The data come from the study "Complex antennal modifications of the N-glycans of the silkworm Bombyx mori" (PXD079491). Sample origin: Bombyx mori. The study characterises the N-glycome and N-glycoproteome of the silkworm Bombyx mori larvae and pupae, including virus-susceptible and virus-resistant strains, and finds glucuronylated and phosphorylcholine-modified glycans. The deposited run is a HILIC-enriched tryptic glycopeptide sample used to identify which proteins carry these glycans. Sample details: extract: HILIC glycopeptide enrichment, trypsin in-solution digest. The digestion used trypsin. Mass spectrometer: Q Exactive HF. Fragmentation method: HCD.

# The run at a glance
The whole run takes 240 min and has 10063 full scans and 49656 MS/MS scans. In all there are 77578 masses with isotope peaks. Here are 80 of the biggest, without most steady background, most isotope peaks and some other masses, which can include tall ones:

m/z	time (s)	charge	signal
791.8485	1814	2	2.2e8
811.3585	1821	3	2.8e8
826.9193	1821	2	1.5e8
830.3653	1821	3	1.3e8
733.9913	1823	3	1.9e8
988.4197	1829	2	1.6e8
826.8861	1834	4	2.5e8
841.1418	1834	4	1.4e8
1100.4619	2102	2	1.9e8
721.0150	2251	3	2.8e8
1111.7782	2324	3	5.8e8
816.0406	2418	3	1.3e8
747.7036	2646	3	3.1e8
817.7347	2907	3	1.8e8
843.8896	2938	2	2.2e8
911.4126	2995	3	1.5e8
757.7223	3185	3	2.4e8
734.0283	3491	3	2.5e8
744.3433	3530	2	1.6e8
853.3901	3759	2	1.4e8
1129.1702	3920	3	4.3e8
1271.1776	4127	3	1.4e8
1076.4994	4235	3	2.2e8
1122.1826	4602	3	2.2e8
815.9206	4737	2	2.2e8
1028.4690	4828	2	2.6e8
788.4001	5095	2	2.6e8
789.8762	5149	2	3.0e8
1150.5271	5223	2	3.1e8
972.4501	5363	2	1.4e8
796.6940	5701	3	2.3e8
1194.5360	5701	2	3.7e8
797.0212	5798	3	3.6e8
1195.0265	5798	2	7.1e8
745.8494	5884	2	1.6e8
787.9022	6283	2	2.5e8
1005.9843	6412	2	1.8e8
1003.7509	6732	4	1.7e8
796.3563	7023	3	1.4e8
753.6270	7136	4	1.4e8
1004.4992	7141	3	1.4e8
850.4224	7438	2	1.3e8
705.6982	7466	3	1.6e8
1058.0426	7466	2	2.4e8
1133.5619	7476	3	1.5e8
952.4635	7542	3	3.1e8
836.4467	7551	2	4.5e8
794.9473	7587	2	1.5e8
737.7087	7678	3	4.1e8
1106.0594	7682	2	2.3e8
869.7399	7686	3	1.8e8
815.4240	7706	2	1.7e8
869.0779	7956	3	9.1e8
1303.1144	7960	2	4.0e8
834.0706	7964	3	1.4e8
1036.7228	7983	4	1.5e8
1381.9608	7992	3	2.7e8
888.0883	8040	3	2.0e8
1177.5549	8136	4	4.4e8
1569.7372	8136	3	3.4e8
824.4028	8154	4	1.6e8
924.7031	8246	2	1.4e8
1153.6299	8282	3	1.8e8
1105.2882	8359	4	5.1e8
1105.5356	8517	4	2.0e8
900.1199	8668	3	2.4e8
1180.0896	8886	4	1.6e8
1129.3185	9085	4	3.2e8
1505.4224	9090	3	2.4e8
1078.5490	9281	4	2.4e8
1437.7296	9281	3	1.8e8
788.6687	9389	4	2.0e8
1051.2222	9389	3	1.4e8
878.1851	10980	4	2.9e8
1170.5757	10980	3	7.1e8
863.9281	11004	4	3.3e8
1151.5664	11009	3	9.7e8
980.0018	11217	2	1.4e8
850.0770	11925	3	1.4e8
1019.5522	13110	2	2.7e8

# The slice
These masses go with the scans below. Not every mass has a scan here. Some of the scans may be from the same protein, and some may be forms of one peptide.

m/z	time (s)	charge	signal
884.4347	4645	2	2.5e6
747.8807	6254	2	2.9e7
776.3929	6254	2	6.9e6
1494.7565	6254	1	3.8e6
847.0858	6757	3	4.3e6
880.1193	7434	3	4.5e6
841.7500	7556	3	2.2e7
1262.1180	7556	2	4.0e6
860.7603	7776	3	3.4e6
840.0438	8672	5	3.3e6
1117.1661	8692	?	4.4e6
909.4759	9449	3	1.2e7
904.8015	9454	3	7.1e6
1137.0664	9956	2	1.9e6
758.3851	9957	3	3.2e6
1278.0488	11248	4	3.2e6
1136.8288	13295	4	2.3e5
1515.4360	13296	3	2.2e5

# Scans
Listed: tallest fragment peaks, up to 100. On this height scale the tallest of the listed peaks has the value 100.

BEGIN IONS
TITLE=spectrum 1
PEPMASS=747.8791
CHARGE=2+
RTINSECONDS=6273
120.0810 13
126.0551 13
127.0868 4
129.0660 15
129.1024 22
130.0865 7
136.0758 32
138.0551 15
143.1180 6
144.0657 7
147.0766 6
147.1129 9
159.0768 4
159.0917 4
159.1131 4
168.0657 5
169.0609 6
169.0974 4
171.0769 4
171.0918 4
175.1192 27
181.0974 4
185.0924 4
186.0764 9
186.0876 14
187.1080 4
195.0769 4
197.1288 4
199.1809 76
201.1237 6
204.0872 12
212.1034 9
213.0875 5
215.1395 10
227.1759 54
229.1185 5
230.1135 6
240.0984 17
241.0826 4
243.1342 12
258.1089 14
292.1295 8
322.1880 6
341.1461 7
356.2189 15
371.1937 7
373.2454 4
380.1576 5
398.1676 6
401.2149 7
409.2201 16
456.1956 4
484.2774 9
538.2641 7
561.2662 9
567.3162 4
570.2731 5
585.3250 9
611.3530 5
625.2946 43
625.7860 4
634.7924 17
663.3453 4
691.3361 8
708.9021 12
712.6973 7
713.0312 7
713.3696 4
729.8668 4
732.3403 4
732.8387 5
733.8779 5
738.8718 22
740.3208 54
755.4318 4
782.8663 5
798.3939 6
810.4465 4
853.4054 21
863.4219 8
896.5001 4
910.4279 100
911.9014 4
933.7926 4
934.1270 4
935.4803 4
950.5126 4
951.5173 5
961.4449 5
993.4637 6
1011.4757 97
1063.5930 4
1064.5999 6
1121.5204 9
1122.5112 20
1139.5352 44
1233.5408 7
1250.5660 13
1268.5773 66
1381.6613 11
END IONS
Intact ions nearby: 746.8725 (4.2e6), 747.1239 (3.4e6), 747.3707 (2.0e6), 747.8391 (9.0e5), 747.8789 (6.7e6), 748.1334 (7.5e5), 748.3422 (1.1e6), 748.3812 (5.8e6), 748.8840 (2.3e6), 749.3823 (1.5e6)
Likeliest peptide: ILEQTGLDSESFR
Probability: 99%
Other contenders: n/a
Explained peaks:
immonium F 120.0810
internal TG 159.0768
y1 175.1192
a2 199.1809
internal LD-CO 201.1237
internal QT-H2O 212.1034
internal LE-CO 215.1395
b2 227.1759
internal LD 229.1185
internal QT 230.1135
internal EQ-H2O 240.0984
internal LE 243.1342
internal EQ 258.1089
y2 322.1880
b3 356.2189
internal LEQ 371.1937
y3 409.2201
b4 484.2774
y4 538.2641
y10-H2O^2+ 561.2662
b5-H2O 567.3162
y10^2+ 570.2731
b5 585.3250
y5 625.2946
y11-H2O^2+ 625.7860
y11^2+ 634.7924
y12^2+ 691.3361
precursor-H2O^2+ 738.8718
y6 740.3208
b7 755.4318
y7 853.4054
y8 910.4279
y9-H2O 993.4637
y9 1011.4757
y10-H2O 1121.5204
y10-NH3 1122.5112
y10 1139.5352
y11-H2O 1250.5660
y11 1268.5773
y12 1381.6613

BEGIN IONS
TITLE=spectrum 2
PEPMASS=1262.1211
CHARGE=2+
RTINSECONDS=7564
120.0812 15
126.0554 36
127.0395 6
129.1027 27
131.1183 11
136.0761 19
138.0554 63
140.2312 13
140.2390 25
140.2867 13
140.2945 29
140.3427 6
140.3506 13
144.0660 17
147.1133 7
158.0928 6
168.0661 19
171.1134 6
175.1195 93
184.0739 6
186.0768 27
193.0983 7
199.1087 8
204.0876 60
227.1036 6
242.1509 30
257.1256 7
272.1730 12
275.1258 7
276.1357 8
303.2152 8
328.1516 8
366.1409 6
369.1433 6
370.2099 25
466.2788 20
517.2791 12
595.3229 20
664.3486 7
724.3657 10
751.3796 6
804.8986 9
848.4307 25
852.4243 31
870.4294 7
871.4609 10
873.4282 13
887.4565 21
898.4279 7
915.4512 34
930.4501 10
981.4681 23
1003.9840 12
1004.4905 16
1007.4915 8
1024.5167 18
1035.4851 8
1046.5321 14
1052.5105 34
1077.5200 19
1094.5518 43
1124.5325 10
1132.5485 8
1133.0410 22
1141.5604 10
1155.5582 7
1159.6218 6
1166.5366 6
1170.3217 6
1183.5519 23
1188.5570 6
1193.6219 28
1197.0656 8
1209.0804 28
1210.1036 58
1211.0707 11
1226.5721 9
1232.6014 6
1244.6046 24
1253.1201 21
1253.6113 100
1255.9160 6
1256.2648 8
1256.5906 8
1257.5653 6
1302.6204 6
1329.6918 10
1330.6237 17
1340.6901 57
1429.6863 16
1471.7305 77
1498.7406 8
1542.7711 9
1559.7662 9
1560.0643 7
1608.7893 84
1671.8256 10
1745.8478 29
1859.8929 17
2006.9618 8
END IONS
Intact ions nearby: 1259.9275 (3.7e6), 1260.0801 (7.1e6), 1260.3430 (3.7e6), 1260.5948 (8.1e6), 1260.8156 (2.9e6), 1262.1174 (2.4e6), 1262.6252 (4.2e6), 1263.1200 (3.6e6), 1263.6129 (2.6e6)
Likeliest peptide: LQQFFNHHMFVLEQEEYKR
Probability: 99%
Other contenders: n/a
Explained peaks:
immonium F 120.0812
immonium Y 136.0761
y1-NH3 158.0928
y1 175.1195
b2 242.1509
internal QQ 257.1256
internal HH 275.1258
internal QF 276.1357
y2 303.2152
b3 370.2099
y3 466.2788
b4 517.2791
y4 595.3229
b5 664.3486
y5 724.3657
y12^2+ 804.8986
y6 852.4243
y13^2+ 873.4282
a7 887.4565
b7-NH3 898.4279
b7 915.4512
y14^2+ 930.4501
y7 981.4681
y15^2+ 1003.9840
y15^2+ M+1 1004.4905
a8 1024.5167
b8-NH3 1035.4851
b8 1052.5105
y16^2+ 1077.5200
y8 1094.5518
y17-H2O^2+ 1132.5485
y17-NH3^2+ 1133.0410
a9 1155.5582
b9 1183.5519
y9 1193.6219
y18-NH3^2+ 1197.0656
precursor-H2O^2+ 1253.1201
precursor-NH3^2+ 1253.6113
a10 1302.6204
b10 1330.6237
y10 1340.6901
b11 1429.6863
y11 1471.7305
b12 1542.7711
y12 1608.7893
b13 1671.8256
y13 1745.8478
y14 1859.8929
y15 2006.9618

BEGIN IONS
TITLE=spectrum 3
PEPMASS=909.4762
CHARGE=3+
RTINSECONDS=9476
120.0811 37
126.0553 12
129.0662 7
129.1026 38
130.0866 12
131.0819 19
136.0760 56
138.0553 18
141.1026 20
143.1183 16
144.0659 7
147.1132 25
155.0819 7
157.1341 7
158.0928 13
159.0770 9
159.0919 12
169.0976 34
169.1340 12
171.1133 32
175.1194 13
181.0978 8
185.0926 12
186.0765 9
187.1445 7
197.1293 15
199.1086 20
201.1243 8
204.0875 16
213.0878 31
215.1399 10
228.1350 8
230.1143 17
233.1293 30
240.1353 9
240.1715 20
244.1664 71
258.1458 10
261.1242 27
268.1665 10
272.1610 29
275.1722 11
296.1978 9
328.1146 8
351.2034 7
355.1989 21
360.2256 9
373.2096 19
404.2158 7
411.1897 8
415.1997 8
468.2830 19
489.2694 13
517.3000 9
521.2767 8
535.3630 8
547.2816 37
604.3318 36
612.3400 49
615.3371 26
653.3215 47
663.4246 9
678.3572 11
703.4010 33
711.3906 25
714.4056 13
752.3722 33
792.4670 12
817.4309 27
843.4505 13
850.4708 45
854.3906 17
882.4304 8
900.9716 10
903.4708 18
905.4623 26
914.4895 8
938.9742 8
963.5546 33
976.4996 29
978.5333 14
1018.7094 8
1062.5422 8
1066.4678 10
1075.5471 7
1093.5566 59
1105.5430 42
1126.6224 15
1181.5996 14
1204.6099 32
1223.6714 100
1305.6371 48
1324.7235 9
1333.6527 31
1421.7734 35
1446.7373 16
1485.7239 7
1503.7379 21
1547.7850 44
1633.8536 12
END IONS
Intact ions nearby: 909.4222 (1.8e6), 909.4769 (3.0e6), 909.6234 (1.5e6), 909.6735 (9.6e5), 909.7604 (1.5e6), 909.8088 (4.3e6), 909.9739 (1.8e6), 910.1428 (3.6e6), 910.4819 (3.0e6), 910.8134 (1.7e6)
Likeliest peptide: PK[Methyl]PVVQEGEDPDPTPYLFVSLEQK
Probability: 85%
Other contenders: something unlisted (15%)
Explained peaks:
immonium F 120.0811
y1-H2O 129.1026
y1-NH3 130.0866
immonium Y 136.0760
y1 147.1132
internal PV-CO 169.1340
internal PT-CO 171.1133
internal PT-H2O 181.0978
internal DP-CO 185.0926
internal PV 197.1293
internal PT 199.1086
internal SL 201.1243
internal DP 213.0878
internal VQ 228.1350
internal PY-CO 233.1293
b2 240.1715
y2-NH3 258.1458
internal PY 261.1242
y2 275.1722
internal PVV 296.1978
internal DPD 328.1146
y3 404.2158
internal PDPT 411.1897
y4 517.3000
internal PYLF 521.2767
b5 535.3630
b10^2+ 547.2816
y5 604.3318
y10^2+ 612.3400
b12^2+ 653.3215
b6 663.4246
y6 703.4010
y12^2+ 711.3906
b14^2+ 752.3722
b7 792.4670
y14^2+ 817.4309
y7 850.4708
b16^2+ 882.4304
precursor-H2O^3+ 903.4708
b17^2+ 938.9742
y8 963.5546
b9 978.5333
b10-H2O 1075.5471
b10 1093.5566
y9 1126.6224
y10 1223.6714
b12 1305.6371
y11 1324.7235
y12 1421.7734
b14-H2O 1485.7239
b14 1503.7379
y14 1633.8536

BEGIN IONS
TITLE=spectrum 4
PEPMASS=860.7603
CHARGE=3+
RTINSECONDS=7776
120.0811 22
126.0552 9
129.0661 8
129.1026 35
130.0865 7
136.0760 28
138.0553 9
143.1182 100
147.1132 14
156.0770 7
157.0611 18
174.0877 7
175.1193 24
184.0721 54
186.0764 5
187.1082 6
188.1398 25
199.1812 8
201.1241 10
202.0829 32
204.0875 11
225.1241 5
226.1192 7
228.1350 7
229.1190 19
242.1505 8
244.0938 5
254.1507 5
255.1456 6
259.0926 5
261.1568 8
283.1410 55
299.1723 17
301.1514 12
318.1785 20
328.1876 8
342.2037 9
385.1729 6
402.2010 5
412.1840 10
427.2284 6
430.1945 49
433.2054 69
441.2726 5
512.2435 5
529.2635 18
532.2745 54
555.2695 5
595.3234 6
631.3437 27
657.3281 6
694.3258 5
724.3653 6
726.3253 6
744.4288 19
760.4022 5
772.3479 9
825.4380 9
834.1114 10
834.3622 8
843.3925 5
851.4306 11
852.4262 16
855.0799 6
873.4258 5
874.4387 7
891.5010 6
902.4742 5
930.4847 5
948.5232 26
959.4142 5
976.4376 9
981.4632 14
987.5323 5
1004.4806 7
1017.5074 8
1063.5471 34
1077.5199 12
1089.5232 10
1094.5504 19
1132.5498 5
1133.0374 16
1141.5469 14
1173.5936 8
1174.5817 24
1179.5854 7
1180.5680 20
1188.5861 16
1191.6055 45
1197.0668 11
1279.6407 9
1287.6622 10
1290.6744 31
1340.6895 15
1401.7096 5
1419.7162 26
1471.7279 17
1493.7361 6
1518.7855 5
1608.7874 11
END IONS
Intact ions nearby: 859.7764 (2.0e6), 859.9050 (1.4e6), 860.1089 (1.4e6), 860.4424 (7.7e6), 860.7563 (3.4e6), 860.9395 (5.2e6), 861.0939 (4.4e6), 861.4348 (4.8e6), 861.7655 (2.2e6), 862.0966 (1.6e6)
Relative to scan 2, this peptide measures about 57.03 Da heavier. The peaks in common include that scan's y6, y7, y8, y10, y11, y12, y13^2+ and y16^2+.
Likeliest peptide: [Carbamidomethyl]-LQQFFNHHMFVLEQEEYKR
Probability: 70%
Other contenders: something unlisted (30%)
Explained peaks:
immonium F 120.0811
immonium Y 136.0760
a1 143.1182
y1 175.1193
b2 299.1723
internal VLE 342.2037
b3 427.2284
b8^2+ 555.2695
y4 595.3234
b10^2+ 694.3258
y5 724.3653
y6 852.4262
precursor-NH3^3+ 855.0799
y13^2+ 873.4258
y7 981.4632
y16^2+ 1077.5199
y8 1094.5504
y17-H2O^2+ 1132.5498
y17-NH3^2+ 1133.0374
y17^2+ 1141.5469
y18-NH3^2+ 1197.0668
y10 1340.6895
y11 1471.7279
y12 1608.7874

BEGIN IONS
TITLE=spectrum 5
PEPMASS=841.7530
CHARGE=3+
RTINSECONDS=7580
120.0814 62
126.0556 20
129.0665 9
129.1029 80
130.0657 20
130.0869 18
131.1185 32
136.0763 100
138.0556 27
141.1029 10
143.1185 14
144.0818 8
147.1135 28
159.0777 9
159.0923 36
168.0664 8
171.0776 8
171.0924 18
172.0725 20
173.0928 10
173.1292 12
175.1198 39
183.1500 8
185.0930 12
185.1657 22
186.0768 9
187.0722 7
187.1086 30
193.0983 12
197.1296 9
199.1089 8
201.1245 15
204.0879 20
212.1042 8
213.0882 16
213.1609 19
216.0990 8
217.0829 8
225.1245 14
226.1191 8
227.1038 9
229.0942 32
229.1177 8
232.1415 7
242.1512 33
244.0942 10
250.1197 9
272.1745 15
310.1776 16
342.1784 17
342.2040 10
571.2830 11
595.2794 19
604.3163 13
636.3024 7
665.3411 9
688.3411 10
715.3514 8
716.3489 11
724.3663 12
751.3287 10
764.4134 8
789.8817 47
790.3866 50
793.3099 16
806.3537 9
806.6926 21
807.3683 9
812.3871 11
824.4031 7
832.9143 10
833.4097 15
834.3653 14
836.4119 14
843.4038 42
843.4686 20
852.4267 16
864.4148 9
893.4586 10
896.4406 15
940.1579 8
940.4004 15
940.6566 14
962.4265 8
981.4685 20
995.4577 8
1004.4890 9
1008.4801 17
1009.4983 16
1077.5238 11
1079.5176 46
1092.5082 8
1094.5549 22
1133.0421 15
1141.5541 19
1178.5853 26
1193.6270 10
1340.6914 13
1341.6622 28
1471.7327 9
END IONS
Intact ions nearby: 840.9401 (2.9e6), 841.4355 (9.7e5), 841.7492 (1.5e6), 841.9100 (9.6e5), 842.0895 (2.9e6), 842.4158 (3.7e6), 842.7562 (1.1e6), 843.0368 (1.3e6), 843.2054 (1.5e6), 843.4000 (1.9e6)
The same neutral mass as scan 2, in a different charge state and at about the same time. The peaks in common include that scan's y5, y6, y7, y8, y9, y10, y11 and y16^2+.
Likeliest peptide: LQQFFNHHMFVLEQEEYKR
Probability: 99%
Other contenders: n/a
Explained peaks:
immonium F 120.0814
immonium Y 136.0763
y1 175.1198
b2-NH3 225.1245
b2 242.1512
internal VLE 342.2040
b11^2+ 715.3514
y5 724.3663
b13^2+ 836.4119
y6 852.4267
y7 981.4685
y16^2+ 1077.5238
y8 1094.5549
y17-NH3^2+ 1133.0421
y17^2+ 1141.5541
y9 1193.6270
y10 1340.6914
y11 1471.7327

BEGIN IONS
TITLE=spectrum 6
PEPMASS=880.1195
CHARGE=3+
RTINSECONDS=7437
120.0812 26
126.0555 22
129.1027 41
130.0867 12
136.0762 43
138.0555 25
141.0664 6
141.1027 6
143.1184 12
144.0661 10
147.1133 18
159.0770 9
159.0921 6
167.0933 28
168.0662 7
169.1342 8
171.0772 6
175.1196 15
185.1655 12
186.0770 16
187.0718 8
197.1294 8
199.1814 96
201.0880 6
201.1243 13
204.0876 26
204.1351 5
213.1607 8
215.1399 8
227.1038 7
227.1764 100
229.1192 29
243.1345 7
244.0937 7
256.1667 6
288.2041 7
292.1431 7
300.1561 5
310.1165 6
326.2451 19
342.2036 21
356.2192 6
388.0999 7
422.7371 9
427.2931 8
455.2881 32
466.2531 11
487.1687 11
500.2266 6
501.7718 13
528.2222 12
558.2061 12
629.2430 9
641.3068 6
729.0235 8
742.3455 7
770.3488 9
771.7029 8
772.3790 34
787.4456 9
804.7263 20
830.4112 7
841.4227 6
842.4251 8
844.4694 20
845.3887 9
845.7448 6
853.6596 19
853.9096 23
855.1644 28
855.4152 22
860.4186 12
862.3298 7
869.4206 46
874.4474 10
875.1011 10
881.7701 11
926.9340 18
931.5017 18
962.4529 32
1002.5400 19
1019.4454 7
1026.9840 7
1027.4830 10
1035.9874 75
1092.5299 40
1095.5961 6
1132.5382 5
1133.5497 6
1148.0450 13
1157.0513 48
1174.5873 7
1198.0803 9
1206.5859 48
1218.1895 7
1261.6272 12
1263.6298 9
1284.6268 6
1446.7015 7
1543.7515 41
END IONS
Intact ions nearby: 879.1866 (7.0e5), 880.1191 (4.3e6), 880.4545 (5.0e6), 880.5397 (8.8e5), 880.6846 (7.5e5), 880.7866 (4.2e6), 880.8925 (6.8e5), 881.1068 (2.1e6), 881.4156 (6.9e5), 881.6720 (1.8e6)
Likeliest peptide: LLVEIFADHPGQSGDASGGAGGKGGRGK
Probability: 75%
Other contenders: LLVEIFADHGPQSGDASGGAGGKGGRGK (15%)
Two adjacent residues could be the other way round.
Explained peaks (top candidate):
immonium F 120.0812
y1-H2O 129.1027
y1-NH3 130.0867
internal AS-H2O 141.0664
y1 147.1133
internal AS 159.0770
internal LV-CO 185.1655
internal AD 187.0718
a2 199.1814
internal VE-CO 201.1243
y2 204.1351
internal LV 213.1607
internal EI-CO 215.1399
b2 227.1764
internal VE 229.1192
internal EI 243.1345
internal GDA 244.0937
b3 326.2451
internal LVE 342.2036
y10^2+ 422.7371
a4 427.2931
b4 455.2881
y25^3+ 771.7029
y9 787.4456
y26^3+ 804.7263
y27^3+ 842.4251
y10 844.4694
b17-H2O^2+ 860.4186
b17^2+ 869.4206
precursor-NH3^3+ 874.4474
y21^2+ 926.9340
y22^2+ 962.4529
y23-H2O^2+ 1026.9840
y23-NH3^2+ 1027.4830
y23^2+ 1035.9874
y24^2+ 1092.5299
y25-H2O^2+ 1148.0450
y25^2+ 1157.0513
y14 1174.5873
y26-NH3^2+ 1198.0803
y26^2+ 1206.5859
y17 1446.7015

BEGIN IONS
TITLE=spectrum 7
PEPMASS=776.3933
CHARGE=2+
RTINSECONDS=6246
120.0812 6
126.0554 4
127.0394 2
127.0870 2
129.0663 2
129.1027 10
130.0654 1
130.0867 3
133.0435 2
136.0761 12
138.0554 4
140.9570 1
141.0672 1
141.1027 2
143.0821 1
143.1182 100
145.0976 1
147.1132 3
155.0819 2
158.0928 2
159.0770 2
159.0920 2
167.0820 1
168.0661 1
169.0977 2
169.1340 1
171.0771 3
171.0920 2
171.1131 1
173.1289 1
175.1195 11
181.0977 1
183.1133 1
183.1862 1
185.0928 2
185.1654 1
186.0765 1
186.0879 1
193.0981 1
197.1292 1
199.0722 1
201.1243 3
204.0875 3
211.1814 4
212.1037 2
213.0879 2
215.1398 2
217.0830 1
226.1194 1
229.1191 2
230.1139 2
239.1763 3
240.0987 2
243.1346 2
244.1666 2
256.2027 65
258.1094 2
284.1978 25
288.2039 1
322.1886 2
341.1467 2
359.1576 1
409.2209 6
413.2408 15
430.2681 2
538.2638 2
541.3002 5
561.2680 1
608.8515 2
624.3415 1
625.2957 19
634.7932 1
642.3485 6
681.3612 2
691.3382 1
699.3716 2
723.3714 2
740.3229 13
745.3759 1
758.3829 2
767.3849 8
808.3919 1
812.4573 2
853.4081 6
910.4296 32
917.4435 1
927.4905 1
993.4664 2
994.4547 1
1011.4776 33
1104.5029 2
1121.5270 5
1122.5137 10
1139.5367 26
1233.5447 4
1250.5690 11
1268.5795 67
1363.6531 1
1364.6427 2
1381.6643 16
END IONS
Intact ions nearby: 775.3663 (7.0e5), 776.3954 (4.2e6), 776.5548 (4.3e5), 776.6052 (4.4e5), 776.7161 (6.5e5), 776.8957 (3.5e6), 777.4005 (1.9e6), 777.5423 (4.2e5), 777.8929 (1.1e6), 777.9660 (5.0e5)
Compared with scan 1, this peptide measures about 57.03 Da heavier. Shared peaks include scan 1's y7, y8, y9, y10, y11, y11^2+, y12 and y12^2+. Shifted by that mass: scan 1's b2 to 284.1978, b3 to 413.2408, b4 to 541.3002, b5 to 642.3485, b7 to 812.4573.
Likeliest peptide: [Carbamidomethyl]-ILEQTGLDSESFR
Probability: 80%
Other contenders: something unlisted (20%)
Explained peaks:
immonium F 120.0812
internal TG-H2O 141.0672
a1 143.1182
y1-NH3 158.0928
internal TG 159.0770
b1 171.1131
y1 175.1195
internal SE-H2O 199.0722
internal LD-CO 201.1243
internal QT-H2O 212.1037
internal LE-CO 215.1398
internal SE 217.0830
internal LD 229.1191
internal QT 230.1139
internal EQ-H2O 240.0987
internal LE 243.1346
a2 256.2027
internal EQ 258.1094
b2 284.1978
y2 322.1886
internal EQT-H2O 341.1467
internal EQT 359.1576
y3 409.2209
b3 413.2408
y4 538.2638
b4 541.3002
y10-H2O^2+ 561.2680
b5-H2O 624.3415
y5 625.2957
y11^2+ 634.7932
b5 642.3485
b6-H2O 681.3612
y12^2+ 691.3382
b6 699.3716
y6 740.3229
precursor-H2O^2+ 767.3849
b7 812.4573
y7 853.4081
y8 910.4296
y9-H2O 993.4664
y9-NH3 994.4547
y9 1011.4776
y10-H2O 1121.5270
y10-NH3 1122.5137
y10 1139.5367
y11-H2O 1250.5690
y11 1268.5795
y12-H2O 1363.6531
y12-NH3 1364.6427
y12 1381.6643

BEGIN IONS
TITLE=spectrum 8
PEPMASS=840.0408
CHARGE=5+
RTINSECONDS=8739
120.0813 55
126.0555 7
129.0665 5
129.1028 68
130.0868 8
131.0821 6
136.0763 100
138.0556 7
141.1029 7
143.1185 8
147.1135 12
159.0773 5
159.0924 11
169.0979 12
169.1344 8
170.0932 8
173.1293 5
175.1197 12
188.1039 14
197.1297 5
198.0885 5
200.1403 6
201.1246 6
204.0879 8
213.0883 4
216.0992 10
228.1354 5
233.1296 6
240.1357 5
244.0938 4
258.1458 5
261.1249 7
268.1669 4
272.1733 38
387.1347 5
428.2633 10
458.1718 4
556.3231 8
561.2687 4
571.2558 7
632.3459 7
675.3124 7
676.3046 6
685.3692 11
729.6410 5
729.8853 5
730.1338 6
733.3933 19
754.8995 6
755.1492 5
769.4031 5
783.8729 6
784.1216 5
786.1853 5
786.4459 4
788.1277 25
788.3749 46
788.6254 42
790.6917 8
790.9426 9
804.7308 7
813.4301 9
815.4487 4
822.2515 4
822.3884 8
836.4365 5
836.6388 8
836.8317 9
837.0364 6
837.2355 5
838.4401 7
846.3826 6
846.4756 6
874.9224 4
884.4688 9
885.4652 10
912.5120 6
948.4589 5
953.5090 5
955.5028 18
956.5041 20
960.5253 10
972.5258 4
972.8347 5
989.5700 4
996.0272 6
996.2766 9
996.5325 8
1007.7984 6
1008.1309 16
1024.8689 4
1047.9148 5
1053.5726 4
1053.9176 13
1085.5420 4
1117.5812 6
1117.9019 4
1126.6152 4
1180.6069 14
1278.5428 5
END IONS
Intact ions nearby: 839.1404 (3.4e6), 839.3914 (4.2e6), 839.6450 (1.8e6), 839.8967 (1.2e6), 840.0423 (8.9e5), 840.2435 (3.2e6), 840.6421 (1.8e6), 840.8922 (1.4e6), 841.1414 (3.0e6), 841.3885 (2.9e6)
Likeliest peptide: SAPYLKPKPPKPGC[Carbamidomethyl]QAAHFAIDHYAGNVGYNITGWLEK
Probability: 60%
Other contenders: something unlisted (40%)
Explained peaks:
immonium F 120.0813
y1-H2O 129.1028
y1-NH3 130.0868
a2 131.0821
immonium Y 136.0763
y1 147.1135
b2 159.0773
immonium W 159.0924
a3 228.1354
y2-H2O 258.1458
y5 632.3459
y6 733.3933
precursor-H2O^5+ 836.4365
precursor-H2O^5+ M+1 836.6388
y7 846.4756
b18-NH3^2+ 956.5041
y8 960.5253
y10 1180.6069
Likely also present: FGNEINPDGSYTYFYETNNGIAAQEQGVPR [z=4] - y1 175.1197, y2 272.1733, y4 428.2633, y5 556.3231, b5 561.2687, b6 675.3124, y6 685.3692, y7 813.4301, y8 884.4688, y9 955.5028

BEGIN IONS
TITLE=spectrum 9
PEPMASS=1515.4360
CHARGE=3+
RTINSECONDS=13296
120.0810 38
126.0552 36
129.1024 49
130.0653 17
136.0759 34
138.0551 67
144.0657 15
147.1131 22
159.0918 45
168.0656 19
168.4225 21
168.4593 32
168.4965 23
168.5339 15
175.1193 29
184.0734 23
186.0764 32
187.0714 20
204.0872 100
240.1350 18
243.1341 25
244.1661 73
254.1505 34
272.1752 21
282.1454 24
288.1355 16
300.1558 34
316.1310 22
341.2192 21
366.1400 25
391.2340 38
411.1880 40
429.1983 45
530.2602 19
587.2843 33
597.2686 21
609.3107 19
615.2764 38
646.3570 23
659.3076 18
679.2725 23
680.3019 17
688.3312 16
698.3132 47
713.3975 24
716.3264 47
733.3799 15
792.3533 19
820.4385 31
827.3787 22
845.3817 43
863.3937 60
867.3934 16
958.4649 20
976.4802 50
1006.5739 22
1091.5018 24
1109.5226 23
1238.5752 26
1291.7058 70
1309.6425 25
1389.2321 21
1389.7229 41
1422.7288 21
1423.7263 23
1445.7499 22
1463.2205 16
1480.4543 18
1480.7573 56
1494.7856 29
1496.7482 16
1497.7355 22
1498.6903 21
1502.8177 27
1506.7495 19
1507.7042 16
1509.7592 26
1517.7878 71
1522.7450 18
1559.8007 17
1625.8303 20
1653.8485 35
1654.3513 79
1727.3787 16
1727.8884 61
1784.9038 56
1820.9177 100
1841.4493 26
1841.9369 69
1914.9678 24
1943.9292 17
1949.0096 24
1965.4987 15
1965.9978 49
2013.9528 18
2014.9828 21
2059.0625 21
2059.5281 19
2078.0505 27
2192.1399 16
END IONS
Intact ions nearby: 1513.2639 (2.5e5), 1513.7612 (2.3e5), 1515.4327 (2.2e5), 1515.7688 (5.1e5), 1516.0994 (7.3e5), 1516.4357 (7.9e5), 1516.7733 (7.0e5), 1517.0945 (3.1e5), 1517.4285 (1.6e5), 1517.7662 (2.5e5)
Likeliest peptide: EGIEWTFIDFGMDLLAC[Carbamidomethyl]IELIEKPMGILSILEEESMFPK
Probability: 99%
Other contenders: n/a
Explained peaks:
immonium F 120.0810
y1-H2O 129.1024
y1 147.1131
immonium W 159.0918
b2 187.0714
internal IE 243.1341
y2 244.1661
b3-H2O 282.1454
internal WT 288.1355
b3 300.1558
internal EW 316.1310
y3 391.2340
b4-H2O 411.1880
b4 429.1983
internal IEWT 530.2602
a5 587.2843
b5-H2O 597.2686
y5 609.3107
b5 615.2764
a6 688.3312
b6-H2O 698.3132
b6 716.3264
b7-H2O 845.3817
b7 863.3937
y7 867.3934
b8-H2O 958.4649
b8 976.4802
b9 1091.5018
y9 1109.5226
b10 1238.5752
y11 1309.6425
y24^2+ 1389.2321
y24^2+ M+1 1389.7229
y12 1422.7288
y12 M+1 1423.7263
y25^2+ 1445.7499
precursor-NH3^3+ 1509.7592
y13-H2O 1517.7878
y27^2+ 1559.8007
y29^2+ 1653.8485
y29^2+ M+1 1654.3513
y30^2+ 1727.3787
y30^2+ M+1 1727.8884
y31^2+ 1784.9038
y16 1820.9177
y32^2+ 1841.4493
y32^2+ M+1 1841.9369
y33^2+ 1914.9678
y17 1949.0096
y34^2+ 1965.4987
y34^2+ M+1 1965.9978
y18 2078.0505

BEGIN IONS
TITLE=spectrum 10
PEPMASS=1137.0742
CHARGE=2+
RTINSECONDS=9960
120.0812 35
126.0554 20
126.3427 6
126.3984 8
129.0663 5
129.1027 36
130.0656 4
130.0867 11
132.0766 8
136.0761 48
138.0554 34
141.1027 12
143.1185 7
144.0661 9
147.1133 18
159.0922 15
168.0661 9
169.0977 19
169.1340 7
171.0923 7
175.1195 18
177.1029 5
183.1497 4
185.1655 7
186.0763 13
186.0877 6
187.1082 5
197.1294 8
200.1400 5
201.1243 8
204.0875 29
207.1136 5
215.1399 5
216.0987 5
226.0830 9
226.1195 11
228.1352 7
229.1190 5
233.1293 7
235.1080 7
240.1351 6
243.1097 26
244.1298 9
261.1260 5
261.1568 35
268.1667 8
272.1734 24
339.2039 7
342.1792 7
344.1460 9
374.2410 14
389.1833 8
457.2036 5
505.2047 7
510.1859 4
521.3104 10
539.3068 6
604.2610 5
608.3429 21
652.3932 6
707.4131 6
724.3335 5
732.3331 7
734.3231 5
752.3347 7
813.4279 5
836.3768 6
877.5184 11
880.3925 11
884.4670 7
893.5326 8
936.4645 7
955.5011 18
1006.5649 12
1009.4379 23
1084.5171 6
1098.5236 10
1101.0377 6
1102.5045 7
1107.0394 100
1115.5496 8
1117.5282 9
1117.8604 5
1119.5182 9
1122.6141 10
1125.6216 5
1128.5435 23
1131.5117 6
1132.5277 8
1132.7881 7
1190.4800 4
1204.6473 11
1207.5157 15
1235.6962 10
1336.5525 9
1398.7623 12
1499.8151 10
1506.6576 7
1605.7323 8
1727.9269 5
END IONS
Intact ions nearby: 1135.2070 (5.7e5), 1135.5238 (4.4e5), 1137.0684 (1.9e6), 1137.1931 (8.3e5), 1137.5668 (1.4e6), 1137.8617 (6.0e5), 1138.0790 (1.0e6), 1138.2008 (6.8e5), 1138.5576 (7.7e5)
Likeliest peptide: VEDMADLTYLNDAAVLHNLR
Probability: 99%
Other contenders: n/a
Explained peaks:
immonium Y 136.0761
y1 175.1195
a2 201.1243
b2 229.1190
b3 344.1460
y4 539.3068
y5 652.3932
y8 893.5326
b17^2+ 936.4645
y10 1122.6141
precursor-NH3^2+ 1128.5435
y11 1235.6962
y12 1398.7623
y13 1499.8151
y15 1727.9269

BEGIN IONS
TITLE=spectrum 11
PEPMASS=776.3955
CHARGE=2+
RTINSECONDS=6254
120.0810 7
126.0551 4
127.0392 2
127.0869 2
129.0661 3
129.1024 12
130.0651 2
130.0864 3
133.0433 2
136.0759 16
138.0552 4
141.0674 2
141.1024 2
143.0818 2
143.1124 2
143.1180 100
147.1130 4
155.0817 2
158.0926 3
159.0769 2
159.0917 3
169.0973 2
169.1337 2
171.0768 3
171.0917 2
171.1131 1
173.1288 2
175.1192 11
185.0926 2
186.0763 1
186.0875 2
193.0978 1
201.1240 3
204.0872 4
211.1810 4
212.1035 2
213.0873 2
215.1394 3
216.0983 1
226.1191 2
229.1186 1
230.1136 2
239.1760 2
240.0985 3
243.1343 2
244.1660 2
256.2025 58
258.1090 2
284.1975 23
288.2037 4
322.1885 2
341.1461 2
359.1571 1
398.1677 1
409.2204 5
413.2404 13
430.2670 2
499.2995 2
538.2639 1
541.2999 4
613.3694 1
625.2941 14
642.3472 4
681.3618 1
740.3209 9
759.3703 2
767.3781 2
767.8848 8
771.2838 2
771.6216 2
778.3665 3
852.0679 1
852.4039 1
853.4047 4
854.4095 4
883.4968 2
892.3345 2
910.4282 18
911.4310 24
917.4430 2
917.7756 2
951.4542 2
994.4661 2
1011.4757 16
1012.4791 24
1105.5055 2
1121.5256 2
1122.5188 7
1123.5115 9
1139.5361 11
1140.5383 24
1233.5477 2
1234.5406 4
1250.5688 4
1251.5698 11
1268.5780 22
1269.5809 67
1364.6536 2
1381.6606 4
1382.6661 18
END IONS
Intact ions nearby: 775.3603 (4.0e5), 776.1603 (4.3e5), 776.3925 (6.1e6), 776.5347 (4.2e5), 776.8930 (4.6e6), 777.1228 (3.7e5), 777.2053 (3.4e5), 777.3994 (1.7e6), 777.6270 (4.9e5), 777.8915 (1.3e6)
Relative to scan 1, the neutral mass is about 57.03 Da heavier. Shared peaks include scan 1's y5, y6, y7, y8, y9, y10, y11 and y12. Moved by the same mass: scan 1's b4 to 541.2999, b5 to 642.3472.
Likeliest peptide: [Carbamidomethyl]-ILEQTGLDSESFR
Probability: 90%
Other contenders: n/a
Explained peaks:
immonium F 120.0810
internal TG-H2O 141.0674
a1 143.1180
y1-NH3 158.0926
internal TG 159.0769
b1 171.1131
y1 175.1192
internal LD-CO 201.1240
internal QT-H2O 212.1035
internal LE-CO 215.1394
internal LD 229.1186
internal QT 230.1136
internal EQ-H2O 240.0985
internal LE 243.1343
a2 256.2025
internal EQ 258.1090
b2 284.1975
y2 322.1885
internal EQT-H2O 341.1461
internal EQT 359.1571
y3 409.2204
b3 413.2404
y4 538.2639
b4 541.2999
y5 625.2941
b5 642.3472
b6-H2O 681.3618
y6 740.3209
precursor-H2O^2+ 767.3781
y7 853.4047
y8 910.4282
y9 1011.4757
y10-H2O 1121.5256
y10-NH3 1122.5188
y10 1139.5361
y11-H2O 1250.5688
y11 1268.5780
y12 1381.6606

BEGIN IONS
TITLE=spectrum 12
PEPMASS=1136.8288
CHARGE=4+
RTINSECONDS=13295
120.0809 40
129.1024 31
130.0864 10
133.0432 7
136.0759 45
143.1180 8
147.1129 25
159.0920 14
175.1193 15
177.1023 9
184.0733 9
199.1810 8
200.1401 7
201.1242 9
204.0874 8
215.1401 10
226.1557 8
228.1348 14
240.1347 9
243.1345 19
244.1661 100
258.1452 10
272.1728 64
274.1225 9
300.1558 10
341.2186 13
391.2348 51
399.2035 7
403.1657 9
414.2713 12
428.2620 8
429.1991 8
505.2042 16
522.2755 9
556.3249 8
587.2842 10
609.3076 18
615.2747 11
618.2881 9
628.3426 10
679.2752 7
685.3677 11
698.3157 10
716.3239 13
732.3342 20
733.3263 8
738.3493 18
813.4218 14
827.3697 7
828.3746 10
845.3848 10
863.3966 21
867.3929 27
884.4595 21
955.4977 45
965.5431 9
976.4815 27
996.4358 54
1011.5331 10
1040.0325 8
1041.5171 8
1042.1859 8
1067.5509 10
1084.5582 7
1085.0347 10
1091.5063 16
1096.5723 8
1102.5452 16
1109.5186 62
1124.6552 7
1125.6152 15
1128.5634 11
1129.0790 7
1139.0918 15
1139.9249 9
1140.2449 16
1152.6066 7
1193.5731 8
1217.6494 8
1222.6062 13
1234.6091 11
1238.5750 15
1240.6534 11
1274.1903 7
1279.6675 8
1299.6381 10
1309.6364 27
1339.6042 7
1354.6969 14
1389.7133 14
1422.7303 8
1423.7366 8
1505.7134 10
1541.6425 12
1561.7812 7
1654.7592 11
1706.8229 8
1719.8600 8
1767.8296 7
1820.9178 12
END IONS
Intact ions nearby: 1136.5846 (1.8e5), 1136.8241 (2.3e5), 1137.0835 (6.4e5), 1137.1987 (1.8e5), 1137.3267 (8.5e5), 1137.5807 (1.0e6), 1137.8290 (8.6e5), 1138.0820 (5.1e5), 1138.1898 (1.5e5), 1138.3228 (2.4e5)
Same neutral mass as scan 9, in a different charge state and at about the same time. The peaks in common include that scan's y2, y3, y5, y7, y9, y11, y12 and y16.
Likeliest peptide: EGIEWTFIDFGMDLLAC[Carbamidomethyl]IELIEKPMGILSILEEESMFPK
Probability: 98%
Other contenders: n/a
Explained peaks:
immonium F 120.0809
y1-H2O 129.1024
y1-NH3 130.0864
immonium C(cam) 133.0432
y1 147.1129
immonium W 159.0920
internal LS 201.1242
internal IE-CO 215.1401
y2-H2O 226.1557
internal EK-H2O 240.1347
internal IE 243.1345
y2 244.1661
internal EK 258.1452
internal C[Carbamidomethyl]I 274.1225
b3 300.1558
y3 391.2348
internal PMGI 399.2035
internal C[Carbamidomethyl]IE 403.1657
b4 429.1991
y4 522.2755
a5 587.2842
y5 609.3076
b5 615.2747
b6-H2O 698.3157
b6 716.3239
y6 738.3493
b7-H2O 845.3848
b7 863.3966
y7 867.3929
b8 976.4815
y8 996.4358
b9 1091.5063
y9 1109.5186
y20^2+ 1152.6066
y10 1222.6062
b10 1238.5750
y11 1309.6364
y12 1422.7303
y12 M+1 1423.7366
b27^2+ 1561.7812
b14 1654.7592
b15 1767.8296
y16 1820.9178

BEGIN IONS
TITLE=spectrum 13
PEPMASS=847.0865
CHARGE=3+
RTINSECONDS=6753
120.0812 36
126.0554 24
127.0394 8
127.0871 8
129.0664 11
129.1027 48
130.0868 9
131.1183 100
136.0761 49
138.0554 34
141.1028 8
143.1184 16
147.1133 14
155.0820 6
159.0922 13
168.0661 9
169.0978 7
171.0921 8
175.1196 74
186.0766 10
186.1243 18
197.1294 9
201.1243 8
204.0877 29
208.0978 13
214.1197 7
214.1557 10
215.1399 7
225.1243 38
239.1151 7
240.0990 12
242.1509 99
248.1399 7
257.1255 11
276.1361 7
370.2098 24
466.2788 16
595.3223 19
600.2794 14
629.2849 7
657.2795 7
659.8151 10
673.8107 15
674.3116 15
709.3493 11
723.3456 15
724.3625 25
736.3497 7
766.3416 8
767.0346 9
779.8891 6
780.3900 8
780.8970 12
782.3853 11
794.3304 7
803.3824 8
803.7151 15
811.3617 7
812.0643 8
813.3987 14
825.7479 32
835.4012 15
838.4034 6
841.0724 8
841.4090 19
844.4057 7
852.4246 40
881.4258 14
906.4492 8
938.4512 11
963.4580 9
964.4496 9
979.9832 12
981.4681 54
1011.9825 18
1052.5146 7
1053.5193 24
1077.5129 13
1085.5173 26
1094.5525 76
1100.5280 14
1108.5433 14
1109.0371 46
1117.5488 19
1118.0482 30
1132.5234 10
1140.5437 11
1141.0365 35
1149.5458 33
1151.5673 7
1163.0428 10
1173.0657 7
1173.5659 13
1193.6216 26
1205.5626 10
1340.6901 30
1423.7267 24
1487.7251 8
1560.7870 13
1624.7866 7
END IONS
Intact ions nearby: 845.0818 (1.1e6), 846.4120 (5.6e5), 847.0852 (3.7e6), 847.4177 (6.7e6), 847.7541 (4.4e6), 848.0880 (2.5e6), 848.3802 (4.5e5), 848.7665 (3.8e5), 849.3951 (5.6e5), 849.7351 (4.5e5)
Compared with scan 5, this peptide measures about 16.00 Da heavier. Shared peaks include that scan's b2, y1, y5, y6, y7, y8, y9 and y10. Shifted by that mass, divided by the ion's charge: scan 5's b11^2+ to 723.3456, b13^2+ to 844.4057, y11 to 1487.7251, y16^2+ to 1085.5173, y17^2+ to 1149.5458.
Likeliest peptide: LQQFFNHHM[Oxidation]FVLEQEEYKR
Probability: 99%
Other contenders: n/a
Explained peaks:
immonium F 120.0812
immonium Y 136.0761
y1 175.1196
a2 214.1557
b2-NH3 225.1243
b2 242.1509
internal QF-CO 248.1399
internal QQ 257.1255
internal QF 276.1361
b3 370.2098
y3 466.2788
y4 595.3223
b9^2+ 600.2794
b10^2+ 673.8107
b10^2+ M+1 674.3116
b11^2+ 723.3456
y5 724.3625
b12^2+ 779.8891
b12^2+ M+1 780.3900
b12^2+ M+2 780.8970
precursor-CH4SO^3+ 825.7479
y6-NH3 835.4012
precursor-H2O^3+ 841.0724
precursor-NH3^3+ 841.4090
b13^2+ 844.4057
y6 852.4246
y13^2+ 881.4258
y14-CH4SO^2+ 906.4492
y14^2+ 938.4512
y7-H2O 963.4580
y7-NH3 964.4496
y15-CH4SO^2+ 979.9832
y7 981.4681
y15^2+ 1011.9825
b8 1052.5146
y16-CH4SO^2+ 1053.5193
y16^2+ 1085.5173
y8 1094.5525
y17-CH4SO^2+ 1117.5488
y17-CH4SO^2+ M+1 1118.0482
y17-H2O^2+ 1140.5437
y17-NH3^2+ 1141.0365
y17^2+ 1149.5458
y9 1193.6216
y10 1340.6901
y11-CH4SO 1423.7267
y11 1487.7251
y12-CH4SO 1560.7870
y12 1624.7866

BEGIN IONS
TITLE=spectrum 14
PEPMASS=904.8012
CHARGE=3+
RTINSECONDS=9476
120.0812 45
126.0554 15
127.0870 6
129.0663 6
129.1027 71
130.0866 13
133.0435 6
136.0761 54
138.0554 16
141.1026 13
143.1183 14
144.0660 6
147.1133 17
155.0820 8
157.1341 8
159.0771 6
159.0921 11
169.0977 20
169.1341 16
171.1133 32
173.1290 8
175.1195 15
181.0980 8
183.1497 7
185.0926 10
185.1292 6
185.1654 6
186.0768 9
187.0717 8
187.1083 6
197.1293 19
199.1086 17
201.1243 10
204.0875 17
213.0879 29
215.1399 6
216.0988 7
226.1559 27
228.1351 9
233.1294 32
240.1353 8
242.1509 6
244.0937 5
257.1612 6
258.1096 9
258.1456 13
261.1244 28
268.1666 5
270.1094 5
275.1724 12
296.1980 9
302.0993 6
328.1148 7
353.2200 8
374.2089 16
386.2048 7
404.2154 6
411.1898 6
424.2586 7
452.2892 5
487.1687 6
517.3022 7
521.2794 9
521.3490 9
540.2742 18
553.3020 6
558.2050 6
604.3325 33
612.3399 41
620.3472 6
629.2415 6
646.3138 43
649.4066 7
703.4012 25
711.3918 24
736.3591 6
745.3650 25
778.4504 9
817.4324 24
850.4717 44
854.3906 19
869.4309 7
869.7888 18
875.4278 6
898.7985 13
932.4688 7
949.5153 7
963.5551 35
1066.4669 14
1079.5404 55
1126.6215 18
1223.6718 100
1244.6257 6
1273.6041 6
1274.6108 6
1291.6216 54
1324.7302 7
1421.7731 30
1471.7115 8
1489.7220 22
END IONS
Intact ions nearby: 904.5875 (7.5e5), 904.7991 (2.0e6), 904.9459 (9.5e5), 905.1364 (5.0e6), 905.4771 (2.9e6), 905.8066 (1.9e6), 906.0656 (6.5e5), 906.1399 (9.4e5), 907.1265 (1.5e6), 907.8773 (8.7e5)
Against scan 3, the neutral mass is about 14.03 Da lighter. Recurring here: that scan's y8, y9, y10, y10^2+, y11, y12, y12^2+ and y14^2+. Moved by the same mass, divided by the ion's charge: scan 3's b5 to 521.3490, b6 to 649.4066, b7 to 778.4504, b10 to 1079.5404, b10^2+ to 540.2742.
Likeliest peptide: PKPVVQEGEDPDPTPYLFVSLEQK
Probability: 99%
Other contenders: n/a
Explained peaks:
immonium F 120.0812
y1-H2O 129.1027
y1-NH3 130.0866
immonium Y 136.0761
y1 147.1133
internal EG-CO 159.0771
internal VS-H2O 169.0977
internal PV-CO 169.1341
internal PT-CO 171.1133
internal SL-CO 173.1290
internal PT-H2O 181.0980
internal DP-CO 185.0926
internal EG 187.0717
internal VS 187.1083
internal PV 197.1293
internal PT 199.1086
internal SL 201.1243
internal DP 213.0879
b2 226.1559
internal VQ 228.1351
internal PY-CO 233.1294
y2-H2O 257.1612
internal QE 258.1096
y2-NH3 258.1456
internal PY 261.1244
y2 275.1724
internal PVV 296.1980
internal GED 302.0993
internal DPD 328.1148
internal PYL 374.2089
y3-H2O 386.2048
y3 404.2154
internal PDPT 411.1898
internal PVVQ 424.2586
y4 517.3022
internal PYLF 521.2794
b5 521.3490
b10^2+ 540.2742
internal PVVQE 553.3020
y5 604.3325
y10^2+ 612.3399
internal PYLFV 620.3472
b12^2+ 646.3138
b6 649.4066
y6 703.4012
y12^2+ 711.3918
b14-H2O^2+ 736.3591
b14^2+ 745.3650
b7 778.4504
y14^2+ 817.4324
y7 850.4717
b16^2+ 875.4278
precursor-H2O^3+ 898.7985
y8 963.5551
b10 1079.5404
y9 1126.6215
y10 1223.6718
b12-H2O 1273.6041
b12-H2O M+1 1274.6108
b12 1291.6216
y11 1324.7302
y12 1421.7731
b14-H2O 1471.7115
b14 1489.7220

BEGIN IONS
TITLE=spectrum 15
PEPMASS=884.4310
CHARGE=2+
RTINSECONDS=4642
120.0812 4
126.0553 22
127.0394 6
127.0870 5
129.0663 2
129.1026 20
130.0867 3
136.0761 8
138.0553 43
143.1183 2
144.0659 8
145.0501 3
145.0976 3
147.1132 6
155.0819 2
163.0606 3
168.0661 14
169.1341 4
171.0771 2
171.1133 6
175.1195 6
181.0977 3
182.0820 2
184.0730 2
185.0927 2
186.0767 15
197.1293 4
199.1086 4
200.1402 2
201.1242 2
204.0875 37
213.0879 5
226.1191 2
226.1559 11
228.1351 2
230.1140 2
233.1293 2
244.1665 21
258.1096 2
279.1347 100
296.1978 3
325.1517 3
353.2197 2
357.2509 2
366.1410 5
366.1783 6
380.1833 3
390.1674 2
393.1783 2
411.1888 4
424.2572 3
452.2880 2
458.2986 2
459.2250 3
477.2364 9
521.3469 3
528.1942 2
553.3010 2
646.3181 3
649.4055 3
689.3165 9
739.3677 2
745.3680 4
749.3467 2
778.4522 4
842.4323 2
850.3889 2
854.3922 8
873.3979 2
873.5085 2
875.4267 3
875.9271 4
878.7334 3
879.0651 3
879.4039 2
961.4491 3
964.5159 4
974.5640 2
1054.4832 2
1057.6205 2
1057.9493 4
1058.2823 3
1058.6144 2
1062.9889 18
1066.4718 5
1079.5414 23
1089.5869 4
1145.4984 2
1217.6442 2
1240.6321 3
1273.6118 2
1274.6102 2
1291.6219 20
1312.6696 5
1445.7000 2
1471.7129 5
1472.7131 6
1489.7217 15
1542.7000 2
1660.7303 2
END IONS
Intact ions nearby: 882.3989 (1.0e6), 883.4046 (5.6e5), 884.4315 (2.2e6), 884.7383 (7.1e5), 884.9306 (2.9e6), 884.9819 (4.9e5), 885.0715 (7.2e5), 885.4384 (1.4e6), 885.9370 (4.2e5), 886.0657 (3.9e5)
Compared with scan 14, the neutral mass is about 944.53 Da lighter. Shared peaks include scan 14's b5, b6, b7, b10, b12, b12^2+, b14 and b14^2+. Shifted by that mass: that scan's y9 to 182.0820 (y1 here), y10 to 279.1347 (y2 here), y12 to 477.2364 (y4 here).
Likeliest peptide: PKPVVQEGEDPDPTPY
Probability: 99%
Other contenders: n/a
Explained peaks:
immonium Y 136.0761
y1 182.0820
b2 226.1559
y2 279.1347
internal PVV 296.1978
y3 380.1833
internal PDPT 411.1888
internal PVVQ 424.2572
y4-H2O 459.2250
y4 477.2364
b5 521.3469
internal PVVQE 553.3010
b12^2+ 646.3181
b6 649.4055
y6 689.3165
b14^2+ 745.3680
b7 778.4522
precursor-H2O^2+ 875.4267
precursor-H2O^2+ M+1 875.9271
b9 964.5159
b10 1079.5414
b12-H2O 1273.6118
b12-H2O M+1 1274.6102
b12 1291.6219
b14-H2O 1471.7129
b14-H2O M+1 1472.7131
b14 1489.7217
y14 1542.7000

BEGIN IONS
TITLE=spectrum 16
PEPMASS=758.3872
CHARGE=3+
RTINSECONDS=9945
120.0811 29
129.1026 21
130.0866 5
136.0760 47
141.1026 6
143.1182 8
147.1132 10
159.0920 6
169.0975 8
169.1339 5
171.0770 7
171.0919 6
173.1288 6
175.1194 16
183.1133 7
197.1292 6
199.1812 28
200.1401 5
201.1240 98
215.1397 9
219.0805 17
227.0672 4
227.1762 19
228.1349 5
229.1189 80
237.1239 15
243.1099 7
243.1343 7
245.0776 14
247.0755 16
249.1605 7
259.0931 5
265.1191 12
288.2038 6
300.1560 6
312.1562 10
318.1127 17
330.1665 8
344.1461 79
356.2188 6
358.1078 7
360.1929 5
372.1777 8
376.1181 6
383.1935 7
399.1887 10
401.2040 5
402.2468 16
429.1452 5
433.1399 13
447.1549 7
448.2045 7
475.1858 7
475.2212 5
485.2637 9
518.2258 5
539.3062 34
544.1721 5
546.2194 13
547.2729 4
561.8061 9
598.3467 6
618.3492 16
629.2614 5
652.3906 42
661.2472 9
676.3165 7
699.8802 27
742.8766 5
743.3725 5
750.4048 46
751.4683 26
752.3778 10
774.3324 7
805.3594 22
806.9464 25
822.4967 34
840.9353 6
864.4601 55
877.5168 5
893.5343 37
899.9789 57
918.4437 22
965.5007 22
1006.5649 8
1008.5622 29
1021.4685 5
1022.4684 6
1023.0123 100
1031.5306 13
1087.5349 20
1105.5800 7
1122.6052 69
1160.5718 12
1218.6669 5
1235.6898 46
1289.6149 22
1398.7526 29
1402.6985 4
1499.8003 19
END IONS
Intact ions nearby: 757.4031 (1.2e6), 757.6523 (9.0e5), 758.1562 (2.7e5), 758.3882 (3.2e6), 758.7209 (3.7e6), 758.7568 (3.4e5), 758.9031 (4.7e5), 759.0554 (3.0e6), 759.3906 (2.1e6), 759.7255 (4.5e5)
The same neutral mass as scan 10, in a different charge state and at about the same time. Shared peaks include that scan's y1, y4, y5, y8, y10, y11, y12 and y13.
Likeliest peptide: VEDMADLTYLNDAAVLHNLR
Probability: 99%
Other contenders: n/a
Explained peaks:
immonium Y 136.0760
y1 175.1194
internal LT-H2O 197.1292
internal LN-CO 200.1401
a2 201.1240
internal LT 215.1397
internal DM-CO 219.0805
internal ED-H2O 227.0672
internal LN 228.1349
b2 229.1189
internal TY-CO 237.1239
internal ED 245.0776
internal DM 247.0755
internal TY 265.1191
y2 288.2038
internal ADL 300.1560
internal DLT-H2O 312.1562
internal DMA 318.1127
internal DLT 330.1665
b3 344.1461
internal EDM-H2O 358.1078
internal EDM 376.1181
internal ADLT 401.2040
y3 402.2468
internal DMAD 433.1399
internal EDMA 447.1549
b4 475.1858
a5 518.2258
y4 539.3062
b5 546.2194
y10^2+ 561.8061
y11^2+ 618.3492
y5 652.3906
b6 661.2472
y12^2+ 699.8802
y13^2+ 750.4048
precursor-H2O^3+ 752.3778
b7 774.3324
y14^2+ 806.9464
y7 822.4967
y15^2+ 864.4601
y8 893.5343
y16^2+ 899.9789
y17^2+ 965.5007
y9 1008.5622
y18^2+ 1023.0123
y19^2+ 1087.5349
y10-NH3 1105.5800
y10 1122.6052
y11-NH3 1218.6669
y11 1235.6898
y12 1398.7526
y13 1499.8003
Likely also present: ILEELIEEVDADK [z=2] - y1 147.1132, b2 227.1762, b3 356.2188, y4 448.2045, b4 485.2637, y5 547.2729, b5 598.3467, y6 676.3165, y7 805.3594, y8 918.4437, y9 1031.5306, y10 1160.5718, y11 1289.6149, y12 1402.6985

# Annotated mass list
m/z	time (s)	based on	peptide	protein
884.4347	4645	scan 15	PKPVVQEGEDPDPTPY	Myosin heavy chain, muscle (A0A8R2QYX1)
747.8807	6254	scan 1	ILEQTGLDSESFR	a variant or close relative of Myosin heavy chain, muscle (A0A8R2QYX1)
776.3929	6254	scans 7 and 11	[Carbamidomethyl]-ILEQTGLDSESFR	a variant or close relative of Myosin heavy chain, muscle (A0A8R2QYX1)
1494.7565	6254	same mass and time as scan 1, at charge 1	ILEQTGLDSESFR	a variant or close relative of Myosin heavy chain, muscle (A0A8R2QYX1)
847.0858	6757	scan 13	LQQFFNHHM[Oxidation]FVLEQEEYKR	a variant or close relative of Myosin heavy chain, muscle (A0A8R2QYX1)
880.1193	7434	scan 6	LLVEIFADHPGQSGDASGGAGGKGGRGK (uncertain)	a variant or close relative of Myosin heavy chain, muscle (A0A8R2QYX1), if the peptide is right
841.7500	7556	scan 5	LQQFFNHHMFVLEQEEYKR	a variant or close relative of Myosin heavy chain, muscle (A0A8R2QYX1)
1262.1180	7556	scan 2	LQQFFNHHMFVLEQEEYKR	a variant or close relative of Myosin heavy chain, muscle (A0A8R2QYX1)
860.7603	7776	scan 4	[Carbamidomethyl]-LQQFFNHHMFVLEQEEYKR (uncertain)	a variant or close relative of Myosin heavy chain, muscle (A0A8R2QYX1), if the peptide is right
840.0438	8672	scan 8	SAPYLKPKPPKPGC[Carbamidomethyl]QAAHFAIDHYAGNVGYNITGWLEK (uncertain)	a variant or close relative of Myosin heavy chain, muscle (A0A8R2QYX1), if the peptide is right
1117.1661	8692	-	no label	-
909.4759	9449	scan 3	PK[Methyl]PVVQEGEDPDPTPYLFVSLEQK	Myosin heavy chain, muscle (A0A8R2QYX1)
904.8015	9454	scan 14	PKPVVQEGEDPDPTPYLFVSLEQK	Myosin heavy chain, muscle (A0A8R2QYX1)
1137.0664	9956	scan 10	VEDMADLTYLNDAAVLHNLR	a variant or close relative of Myosin heavy chain, muscle (A0A8R2QYX1)
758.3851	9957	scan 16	VEDMADLTYLNDAAVLHNLR	a variant or close relative of Myosin heavy chain, muscle (A0A8R2QYX1)
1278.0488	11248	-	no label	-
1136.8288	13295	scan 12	EGIEWTFIDFGMDLLAC[Carbamidomethyl]IELIEKPMGILSILEEESMFPK	a variant or close relative of Myosin heavy chain, muscle (A0A8R2QYX1)
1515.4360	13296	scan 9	EGIEWTFIDFGMDLLAC[Carbamidomethyl]IELIEKPMGILSILEEESMFPK	a variant or close relative of Myosin heavy chain, muscle (A0A8R2QYX1)

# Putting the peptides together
- Scans 1, 2, 3, 5, 9, 10, 11, 12, 13, 14, 15 and 16: 6 peptides of Myosin heavy chain, muscle (A0A8R2QYX1) or of its close relatives. Scans 4, 6, 7 and 8 may belong here too.